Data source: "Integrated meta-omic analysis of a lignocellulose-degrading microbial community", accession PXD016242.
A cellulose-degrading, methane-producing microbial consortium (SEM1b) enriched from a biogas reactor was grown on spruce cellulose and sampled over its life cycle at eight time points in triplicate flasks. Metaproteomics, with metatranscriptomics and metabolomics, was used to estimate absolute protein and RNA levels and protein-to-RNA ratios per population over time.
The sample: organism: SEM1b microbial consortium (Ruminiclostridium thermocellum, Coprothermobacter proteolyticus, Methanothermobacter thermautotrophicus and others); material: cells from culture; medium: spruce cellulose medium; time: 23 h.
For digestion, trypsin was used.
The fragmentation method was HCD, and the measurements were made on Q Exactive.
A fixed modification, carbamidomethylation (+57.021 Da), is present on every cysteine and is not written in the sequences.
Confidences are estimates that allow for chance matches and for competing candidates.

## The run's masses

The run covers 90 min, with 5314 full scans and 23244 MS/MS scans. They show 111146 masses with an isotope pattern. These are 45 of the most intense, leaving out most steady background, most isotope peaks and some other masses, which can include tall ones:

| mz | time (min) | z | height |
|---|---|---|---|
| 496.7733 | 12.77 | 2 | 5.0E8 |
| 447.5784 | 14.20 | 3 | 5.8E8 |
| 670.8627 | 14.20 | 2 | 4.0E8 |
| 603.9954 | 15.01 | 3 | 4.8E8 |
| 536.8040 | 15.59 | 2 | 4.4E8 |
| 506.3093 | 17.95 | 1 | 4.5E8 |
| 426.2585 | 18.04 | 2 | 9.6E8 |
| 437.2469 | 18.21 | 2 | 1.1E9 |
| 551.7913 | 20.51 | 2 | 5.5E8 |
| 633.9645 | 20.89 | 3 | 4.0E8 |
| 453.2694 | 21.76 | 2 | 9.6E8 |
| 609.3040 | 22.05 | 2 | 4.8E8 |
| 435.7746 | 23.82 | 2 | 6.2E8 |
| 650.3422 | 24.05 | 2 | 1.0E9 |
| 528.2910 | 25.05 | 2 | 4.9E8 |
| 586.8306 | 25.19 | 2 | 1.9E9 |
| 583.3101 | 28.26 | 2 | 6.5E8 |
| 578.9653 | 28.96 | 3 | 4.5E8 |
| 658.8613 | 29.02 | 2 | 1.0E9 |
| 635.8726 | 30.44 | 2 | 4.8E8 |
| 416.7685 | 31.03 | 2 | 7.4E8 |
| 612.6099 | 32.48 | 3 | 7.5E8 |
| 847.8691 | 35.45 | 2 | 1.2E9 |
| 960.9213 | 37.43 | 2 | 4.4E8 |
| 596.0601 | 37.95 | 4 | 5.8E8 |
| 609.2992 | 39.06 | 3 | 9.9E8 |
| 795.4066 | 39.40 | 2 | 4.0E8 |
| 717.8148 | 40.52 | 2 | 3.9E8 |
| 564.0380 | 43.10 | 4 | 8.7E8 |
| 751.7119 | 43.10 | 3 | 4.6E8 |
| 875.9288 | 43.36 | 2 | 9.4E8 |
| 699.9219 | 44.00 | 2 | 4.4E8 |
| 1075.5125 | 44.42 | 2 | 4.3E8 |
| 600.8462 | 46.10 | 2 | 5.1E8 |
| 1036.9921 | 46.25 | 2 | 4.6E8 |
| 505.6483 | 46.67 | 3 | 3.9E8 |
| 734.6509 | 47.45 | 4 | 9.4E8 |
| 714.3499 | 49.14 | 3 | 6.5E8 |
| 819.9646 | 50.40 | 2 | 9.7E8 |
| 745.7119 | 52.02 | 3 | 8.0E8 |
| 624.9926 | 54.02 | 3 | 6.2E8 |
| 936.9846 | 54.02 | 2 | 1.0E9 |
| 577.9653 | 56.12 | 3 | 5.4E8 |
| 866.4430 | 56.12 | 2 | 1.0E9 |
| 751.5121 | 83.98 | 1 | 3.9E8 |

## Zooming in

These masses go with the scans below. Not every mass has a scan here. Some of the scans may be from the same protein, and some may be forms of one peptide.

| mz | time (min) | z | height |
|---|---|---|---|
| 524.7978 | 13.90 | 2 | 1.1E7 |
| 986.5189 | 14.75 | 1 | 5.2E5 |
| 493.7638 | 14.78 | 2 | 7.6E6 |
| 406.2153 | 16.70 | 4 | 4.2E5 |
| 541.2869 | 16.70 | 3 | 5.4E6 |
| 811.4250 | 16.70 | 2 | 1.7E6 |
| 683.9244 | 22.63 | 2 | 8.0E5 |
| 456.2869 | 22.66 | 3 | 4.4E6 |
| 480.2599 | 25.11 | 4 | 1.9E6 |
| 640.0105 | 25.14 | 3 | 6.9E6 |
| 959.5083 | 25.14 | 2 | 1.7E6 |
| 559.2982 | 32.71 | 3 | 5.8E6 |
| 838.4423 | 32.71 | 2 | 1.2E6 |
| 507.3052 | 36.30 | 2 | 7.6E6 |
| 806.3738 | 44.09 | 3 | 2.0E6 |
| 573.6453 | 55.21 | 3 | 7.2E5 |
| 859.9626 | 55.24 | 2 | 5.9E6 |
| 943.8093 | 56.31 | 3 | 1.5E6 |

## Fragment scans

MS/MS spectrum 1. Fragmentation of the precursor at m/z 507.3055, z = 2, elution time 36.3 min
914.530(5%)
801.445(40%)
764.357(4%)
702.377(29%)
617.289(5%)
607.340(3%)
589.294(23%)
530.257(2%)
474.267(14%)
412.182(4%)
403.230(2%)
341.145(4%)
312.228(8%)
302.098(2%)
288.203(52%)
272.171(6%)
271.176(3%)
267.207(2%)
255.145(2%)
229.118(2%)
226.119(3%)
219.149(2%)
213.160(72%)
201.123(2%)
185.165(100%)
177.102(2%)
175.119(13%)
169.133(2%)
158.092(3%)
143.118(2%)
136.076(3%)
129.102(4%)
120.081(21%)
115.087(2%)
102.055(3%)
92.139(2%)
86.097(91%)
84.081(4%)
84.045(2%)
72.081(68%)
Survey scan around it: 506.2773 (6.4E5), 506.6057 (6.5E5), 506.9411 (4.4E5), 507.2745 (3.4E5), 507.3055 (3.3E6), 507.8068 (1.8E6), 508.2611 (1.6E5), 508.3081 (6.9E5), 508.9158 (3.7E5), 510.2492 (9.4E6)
Match: VLVIDADLR
Confidence: very high
Source protein: non-specific protein-tyrosine kinase (Cthe_1363, A3DF66, Acetivibrio thermocellus)
Annotation:
72.081 immonium V
86.097 immonium L/I
158.092 y1-NH3
175.119 y1
185.165 a2
201.123 ID-CO internal
213.160 b2
229.118 ID internal
271.176 y2-NH3
288.203 y2
302.098 DAD internal
312.228 b3
403.230 y3
474.267 y4
589.294 y5
702.377 y6
801.445 y7
914.530 y8

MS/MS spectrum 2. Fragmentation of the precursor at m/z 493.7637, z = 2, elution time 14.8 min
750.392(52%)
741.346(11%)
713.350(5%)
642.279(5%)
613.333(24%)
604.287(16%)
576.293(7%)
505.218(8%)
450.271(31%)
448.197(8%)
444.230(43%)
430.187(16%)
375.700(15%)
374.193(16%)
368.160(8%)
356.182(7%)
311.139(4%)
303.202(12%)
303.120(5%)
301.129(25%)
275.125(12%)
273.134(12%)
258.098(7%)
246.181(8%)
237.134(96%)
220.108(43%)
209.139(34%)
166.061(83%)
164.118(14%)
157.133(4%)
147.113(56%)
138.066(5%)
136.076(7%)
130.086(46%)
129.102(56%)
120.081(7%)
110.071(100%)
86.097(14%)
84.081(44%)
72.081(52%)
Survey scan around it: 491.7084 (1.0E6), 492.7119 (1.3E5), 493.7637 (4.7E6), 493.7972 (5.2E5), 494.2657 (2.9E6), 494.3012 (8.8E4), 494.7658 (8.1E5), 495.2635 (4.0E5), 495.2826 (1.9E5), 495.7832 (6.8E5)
Match: VHHYFGVK
Confidence: very high
Source protein: non-specific protein-tyrosine kinase (Cthe_1363, A3DF66, Acetivibrio thermocellus)
Annotation:
72.081 immonium V
84.081 immonium K-NH3
110.071 immonium H
120.081 immonium F
129.102 y1-H2O
130.086 y1-NH3
136.076 immonium Y
147.113 y1
209.139 a2
237.134 b2
246.181 y2
273.134 HY-CO internal
275.125 HH internal
301.129 HY internal
303.202 y3
311.139 YF internal
356.182 b3-H2O
368.160 YFG internal
374.193 b3
375.700 y6 2+
444.230 y7 2+
448.197 HYF internal
450.271 y4
505.218 HYFG internal
613.333 y5
713.350 a6
741.346 b6
750.392 y6

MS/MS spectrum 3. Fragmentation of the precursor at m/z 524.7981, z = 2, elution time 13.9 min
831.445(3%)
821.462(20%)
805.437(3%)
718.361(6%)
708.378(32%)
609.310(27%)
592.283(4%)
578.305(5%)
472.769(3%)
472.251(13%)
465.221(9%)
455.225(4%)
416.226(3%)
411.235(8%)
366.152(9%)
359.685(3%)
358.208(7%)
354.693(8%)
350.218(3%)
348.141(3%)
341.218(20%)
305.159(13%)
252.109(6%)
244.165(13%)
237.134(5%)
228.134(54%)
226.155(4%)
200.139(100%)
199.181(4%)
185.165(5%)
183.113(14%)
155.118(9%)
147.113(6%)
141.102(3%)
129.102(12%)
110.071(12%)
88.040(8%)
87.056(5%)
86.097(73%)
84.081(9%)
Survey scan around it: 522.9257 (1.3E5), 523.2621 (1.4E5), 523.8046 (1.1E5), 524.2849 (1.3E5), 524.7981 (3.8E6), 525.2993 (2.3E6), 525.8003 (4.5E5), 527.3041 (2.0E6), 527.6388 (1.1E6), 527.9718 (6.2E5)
Match: NLIVHNNPK
Confidence: very high
Source protein: non-specific protein-tyrosine kinase (Cthe_1363, A3DF66, Acetivibrio thermocellus)
Annotation:
84.081 immonium K-NH3
86.097 immonium L/I
87.056 a1
110.071 immonium H
129.102 y1-H2O
147.113 y1
200.139 a2
226.155 y2-H2O
228.134 b2
237.134 VH internal
244.165 y2
252.109 HN internal
305.159 y5 2+
341.218 b3
350.218 IVH internal
354.693 y6 2+
358.208 y3
366.152 HNN internal
411.235 y7 2+
455.225 y4-NH3
465.221 VHNN internal
472.251 y4
592.283 y5-NH3
609.310 y5
708.378 y6
805.437 b7
821.462 y7

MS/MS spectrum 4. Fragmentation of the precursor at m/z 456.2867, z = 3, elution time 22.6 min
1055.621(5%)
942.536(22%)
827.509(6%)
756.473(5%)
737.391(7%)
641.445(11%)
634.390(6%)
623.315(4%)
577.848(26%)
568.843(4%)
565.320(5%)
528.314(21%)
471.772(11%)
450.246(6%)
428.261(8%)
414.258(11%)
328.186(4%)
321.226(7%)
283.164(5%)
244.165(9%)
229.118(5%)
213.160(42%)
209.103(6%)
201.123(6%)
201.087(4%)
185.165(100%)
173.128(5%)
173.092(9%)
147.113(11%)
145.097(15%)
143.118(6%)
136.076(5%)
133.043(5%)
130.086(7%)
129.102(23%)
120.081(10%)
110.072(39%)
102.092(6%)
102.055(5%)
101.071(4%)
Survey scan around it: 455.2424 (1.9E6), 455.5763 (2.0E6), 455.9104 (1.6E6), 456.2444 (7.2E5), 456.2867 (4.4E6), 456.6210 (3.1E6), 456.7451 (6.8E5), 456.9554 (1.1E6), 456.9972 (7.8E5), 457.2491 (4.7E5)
Compared with scan 1, the neutral mass is about 353.24 Da heavier. Shared peaks include scan 1's b2. Shifted by that mass: that scan's y2 to 641.445 (y5 here), y3 to 756.473 (y6 here), y4 to 827.509 (y7 here), y5 to 942.536 (y8 here), y6 to 1055.621 (y9 here).
Match: VLVIDADLRKPK
Confidence: very high
Source protein: non-specific protein-tyrosine kinase (Cthe_1363, A3DF66, Acetivibrio thermocellus)
Annotation:
129.102 y1-H2O
130.086 y1-NH3
147.113 y1
185.165 a2
201.123 ID-CO internal
213.160 b2
229.118 ID internal
244.165 y2
321.226 y5 2+
328.186 VID internal
414.258 y7 2+
471.772 y8 2+
528.314 y9 2+
568.843 y10-H2O 2+
577.848 y10 2+
634.390 y11 2+
641.445 y5
756.473 y6
827.509 y7
942.536 y8
1055.621 y9

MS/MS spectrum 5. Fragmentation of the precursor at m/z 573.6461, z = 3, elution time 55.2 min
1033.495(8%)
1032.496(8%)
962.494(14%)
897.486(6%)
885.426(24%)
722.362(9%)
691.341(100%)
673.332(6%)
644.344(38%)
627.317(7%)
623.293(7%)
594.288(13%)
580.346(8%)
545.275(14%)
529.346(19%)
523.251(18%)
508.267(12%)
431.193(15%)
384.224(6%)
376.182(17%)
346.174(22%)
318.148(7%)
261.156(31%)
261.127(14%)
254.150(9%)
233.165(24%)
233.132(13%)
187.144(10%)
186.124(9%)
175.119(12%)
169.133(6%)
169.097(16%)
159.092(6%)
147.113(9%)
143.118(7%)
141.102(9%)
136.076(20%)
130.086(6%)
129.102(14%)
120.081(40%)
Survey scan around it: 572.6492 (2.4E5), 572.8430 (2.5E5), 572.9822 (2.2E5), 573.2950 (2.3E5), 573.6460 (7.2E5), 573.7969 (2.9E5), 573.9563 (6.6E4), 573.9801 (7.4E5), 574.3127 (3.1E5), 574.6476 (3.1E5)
Match: M[+15.9949]LGINVIGTIPAFDGGK
Confidence: very high
Source protein: non-specific protein-tyrosine kinase (Cthe_1363, A3DF66, Acetivibrio thermocellus)
Annotation:
120.081 immonium F
129.102 y1-H2O
130.086 y1-NH3
141.102 PA-CO internal
147.113 y1
169.097 PA internal
186.124 y2-H2O
233.132 a2
254.150 b3-CH4SO
261.127 b2
261.156 y3
318.148 b3
346.174 y7 2+
376.182 y4
384.224 GINV internal
431.193 PAFD internal
523.251 y5
545.275 b5
580.346 b6-CH4SO
594.288 y6
627.317 b6-NH3
644.344 b6
673.332 y7-H2O
691.341 y7
897.486 b9-H2O
962.494 y10

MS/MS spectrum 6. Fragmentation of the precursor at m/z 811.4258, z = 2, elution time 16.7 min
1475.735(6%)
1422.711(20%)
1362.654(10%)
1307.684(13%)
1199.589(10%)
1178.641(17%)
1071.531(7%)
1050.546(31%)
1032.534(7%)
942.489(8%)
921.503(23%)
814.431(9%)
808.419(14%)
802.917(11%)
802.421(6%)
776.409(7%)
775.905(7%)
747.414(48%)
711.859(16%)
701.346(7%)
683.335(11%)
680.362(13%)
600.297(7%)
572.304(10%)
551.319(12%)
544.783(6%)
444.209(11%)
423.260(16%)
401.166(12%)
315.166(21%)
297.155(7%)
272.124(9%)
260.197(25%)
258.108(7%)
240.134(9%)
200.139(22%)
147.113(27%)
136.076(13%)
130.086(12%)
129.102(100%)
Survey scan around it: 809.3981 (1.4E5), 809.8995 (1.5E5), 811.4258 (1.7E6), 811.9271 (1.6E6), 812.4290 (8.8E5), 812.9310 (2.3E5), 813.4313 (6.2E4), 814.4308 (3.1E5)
Match: AKDEKELQEQYLK
Confidence: very high
Source protein: non-specific protein-tyrosine kinase (Cthe_1363, A3DF66, Acetivibrio thermocellus)
Annotation:
129.102 y1-H2O
130.086 y1-NH3
136.076 immonium Y
147.113 y1
200.139 b2
258.108 QE internal
260.197 y2
297.155 b3-H2O
315.166 b3
423.260 y3
444.209 b4
551.319 y4
572.304 b5
600.297 b10 2+
680.362 y5
683.335 b6-H2O
701.346 b6
711.859 y11 2+
775.905 y12 2+
776.409 y12 2+ 13C
802.421 p-H2O 2+
802.917 p-NH3 2+
808.419 y6
814.431 b7
921.503 y7
942.489 b8
1032.534 y8-H2O
1050.546 y8
1071.531 b9
1178.641 y9
1199.589 b10
1307.684 y10
1362.654 b11
1422.711 y11
1475.735 b12

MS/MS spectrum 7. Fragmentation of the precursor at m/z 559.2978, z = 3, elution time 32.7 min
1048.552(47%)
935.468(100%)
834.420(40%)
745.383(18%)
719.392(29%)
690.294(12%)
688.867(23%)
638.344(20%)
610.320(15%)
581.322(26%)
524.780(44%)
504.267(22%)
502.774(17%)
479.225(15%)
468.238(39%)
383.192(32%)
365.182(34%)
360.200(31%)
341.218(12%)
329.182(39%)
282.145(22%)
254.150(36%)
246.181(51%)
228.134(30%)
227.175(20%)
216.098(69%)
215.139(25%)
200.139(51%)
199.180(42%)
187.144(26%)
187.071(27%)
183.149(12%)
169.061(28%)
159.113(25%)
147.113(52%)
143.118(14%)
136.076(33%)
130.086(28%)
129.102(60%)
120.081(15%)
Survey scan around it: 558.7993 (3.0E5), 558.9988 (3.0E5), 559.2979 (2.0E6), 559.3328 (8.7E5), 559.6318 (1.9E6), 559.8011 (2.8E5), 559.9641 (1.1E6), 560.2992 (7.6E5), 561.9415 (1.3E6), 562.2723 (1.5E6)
Match: EGLTNLLTDSKEEVK
Confidence: very high
Source protein: non-specific protein-tyrosine kinase (Cthe_1363, A3DF66, Acetivibrio thermocellus)
Annotation:
129.102 y1-H2O
130.086 y1-NH3
147.113 y1
169.061 b2-H2O
187.071 b2
187.144 LT-CO internal
199.180 LL-CO internal
200.139 NL-CO internal
215.139 LT internal
216.098 TN internal
227.175 LL internal
228.134 NL internal
246.181 y2
282.145 b3-H2O
329.182 LTN internal
341.218 NLL internal
360.200 y6 2+
383.192 b4-H2O
468.238 y8 2+
504.267 y4
524.780 y9 2+
581.322 y10 2+
610.320 b6-H2O
638.344 y11 2+
688.867 y12 2+
719.392 y6
834.420 y7
935.468 y8
1048.552 y9

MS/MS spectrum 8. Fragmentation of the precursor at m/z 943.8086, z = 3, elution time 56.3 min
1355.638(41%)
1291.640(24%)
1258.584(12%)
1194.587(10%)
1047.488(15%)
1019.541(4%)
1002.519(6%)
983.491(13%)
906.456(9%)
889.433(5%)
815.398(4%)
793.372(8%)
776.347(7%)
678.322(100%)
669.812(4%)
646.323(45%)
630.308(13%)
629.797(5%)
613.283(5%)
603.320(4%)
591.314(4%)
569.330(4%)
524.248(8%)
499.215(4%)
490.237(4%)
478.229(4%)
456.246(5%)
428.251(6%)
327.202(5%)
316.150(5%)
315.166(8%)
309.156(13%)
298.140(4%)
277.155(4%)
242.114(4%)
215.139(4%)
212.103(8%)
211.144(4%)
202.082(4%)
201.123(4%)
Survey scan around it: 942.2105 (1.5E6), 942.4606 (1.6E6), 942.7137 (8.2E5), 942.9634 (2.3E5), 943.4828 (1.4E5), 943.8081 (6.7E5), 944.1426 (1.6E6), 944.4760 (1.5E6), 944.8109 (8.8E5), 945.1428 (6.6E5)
Match: SDISNLYIITSGPIPPNPAEM[+15.9949]LNSNR
Confidence: high
Source protein: non-specific protein-tyrosine kinase (Cthe_1363, A3DF66, Acetivibrio thermocellus)
Annotation:
201.123 IS internal
202.082 SN internal
211.144 PI internal
212.103 PN internal
215.139 IT internal
242.114 SGP internal
277.155 LY internal
298.140 b3-H2O
309.156 PPN internal
315.166 ISN internal
316.150 b3
428.251 ISNL internal
478.229 SNLY internal
490.237 y4
499.215 b5-H2O
524.248 y9 2+
603.320 y5
613.283 b6-NH3
629.797 y11 2+
630.308 b6
646.323 y12-CH4SO 2+
669.812 y12-NH3 2+
678.322 y12 2+
776.347 b7-NH3
793.372 b7
815.398 y7-CH4SO
889.433 b8-NH3
906.456 b8
983.491 y9-CH4SO
1002.519 b9-NH3
1019.541 b9
1047.488 y9
1194.587 y11-CH4SO
1258.584 y11
1291.640 y12-CH4SO
1355.638 y12

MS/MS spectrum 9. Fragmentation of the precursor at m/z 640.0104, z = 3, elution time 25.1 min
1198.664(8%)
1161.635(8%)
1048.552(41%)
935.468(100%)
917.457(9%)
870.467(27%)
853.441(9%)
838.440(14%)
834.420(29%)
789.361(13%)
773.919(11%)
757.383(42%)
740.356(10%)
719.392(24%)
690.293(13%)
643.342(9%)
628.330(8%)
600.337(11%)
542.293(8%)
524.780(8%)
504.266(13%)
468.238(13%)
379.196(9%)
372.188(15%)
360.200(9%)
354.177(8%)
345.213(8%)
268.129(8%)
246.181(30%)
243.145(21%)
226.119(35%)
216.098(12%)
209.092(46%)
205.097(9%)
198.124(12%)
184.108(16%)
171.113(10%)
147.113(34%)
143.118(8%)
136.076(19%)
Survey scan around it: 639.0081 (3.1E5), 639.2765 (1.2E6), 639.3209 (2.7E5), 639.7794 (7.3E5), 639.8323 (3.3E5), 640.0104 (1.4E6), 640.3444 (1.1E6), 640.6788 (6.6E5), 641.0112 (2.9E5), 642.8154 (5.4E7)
Compared with scan 7, this peptide measures about 242.14 Da heavier. Recurring here: that scan's y4, y6, y6 2+, y7, y8, y8 2+, y9 and y9 2+.
Match: NKEGLTNLLTDSKEEVK
Confidence: very high
Source protein: non-specific protein-tyrosine kinase (Cthe_1363, A3DF66, Acetivibrio thermocellus)
Annotation:
143.118 GL-CO internal
147.113 y1
171.113 GL internal
216.098 TN internal
226.119 b2-NH3
243.145 b2
246.181 y2
354.177 b3-H2O
360.200 y6 2+
372.188 b3
379.196 b7 2+
468.238 y8 2+
504.266 y4
524.780 y9 2+
542.293 b5
643.342 b6
719.392 y6
740.356 b7-NH3
757.383 b7
773.919 y14 2+
834.420 y7
838.440 y15 2+
853.441 b8-NH3
870.467 b8
917.457 y8-H2O
935.468 y8
1048.552 y9
1161.635 y10

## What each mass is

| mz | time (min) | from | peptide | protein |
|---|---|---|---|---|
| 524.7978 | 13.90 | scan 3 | NLIVHNNPK | non-specific protein-tyrosine kinase (A3DF66) |
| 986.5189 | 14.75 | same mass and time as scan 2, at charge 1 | VHHYFGVK | non-specific protein-tyrosine kinase (A3DF66) |
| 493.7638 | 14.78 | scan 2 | VHHYFGVK | non-specific protein-tyrosine kinase (A3DF66) |
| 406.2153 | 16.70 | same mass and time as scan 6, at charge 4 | AKDEKELQEQYLK | non-specific protein-tyrosine kinase (A3DF66) |
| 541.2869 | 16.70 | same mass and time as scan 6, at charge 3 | AKDEKELQEQYLK | non-specific protein-tyrosine kinase (A3DF66) |
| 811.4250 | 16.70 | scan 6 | AKDEKELQEQYLK | non-specific protein-tyrosine kinase (A3DF66) |
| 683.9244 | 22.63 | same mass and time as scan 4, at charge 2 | VLVIDADLRKPK | non-specific protein-tyrosine kinase (A3DF66) |
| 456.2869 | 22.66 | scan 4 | VLVIDADLRKPK | non-specific protein-tyrosine kinase (A3DF66) |
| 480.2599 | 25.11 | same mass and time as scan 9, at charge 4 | NKEGLTNLLTDSKEEVK | non-specific protein-tyrosine kinase (A3DF66) |
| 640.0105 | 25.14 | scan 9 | NKEGLTNLLTDSKEEVK | non-specific protein-tyrosine kinase (A3DF66) |
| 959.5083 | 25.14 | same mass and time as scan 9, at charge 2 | NKEGLTNLLTDSKEEVK | non-specific protein-tyrosine kinase (A3DF66) |
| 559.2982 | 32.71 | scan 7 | EGLTNLLTDSKEEVK | non-specific protein-tyrosine kinase (A3DF66) |
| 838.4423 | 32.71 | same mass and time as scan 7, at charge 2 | EGLTNLLTDSKEEVK | non-specific protein-tyrosine kinase (A3DF66) |
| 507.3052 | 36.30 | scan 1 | VLVIDADLR | non-specific protein-tyrosine kinase (A3DF66) |
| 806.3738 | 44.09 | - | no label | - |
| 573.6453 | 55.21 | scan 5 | M[+15.9949]LGINVIGTIPAFDGGK | non-specific protein-tyrosine kinase (A3DF66) |
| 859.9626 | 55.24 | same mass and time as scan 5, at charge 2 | M[+15.9949]LGINVIGTIPAFDGGK | non-specific protein-tyrosine kinase (A3DF66) |
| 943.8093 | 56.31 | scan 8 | SDISNLYIITSGPIPPNPAEM[+15.9949]LNSNR | non-specific protein-tyrosine kinase (A3DF66) |

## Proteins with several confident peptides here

- Scans 1, 2, 3, 4, 5, 6, 7, 8 and 9: 9 peptides of non-specific protein-tyrosine kinase (Cthe_1363, A3DF66, Acetivibrio thermocellus). These scans cover residues 210-226, 232-253, 308-344 and 351-376 of its 464 residues.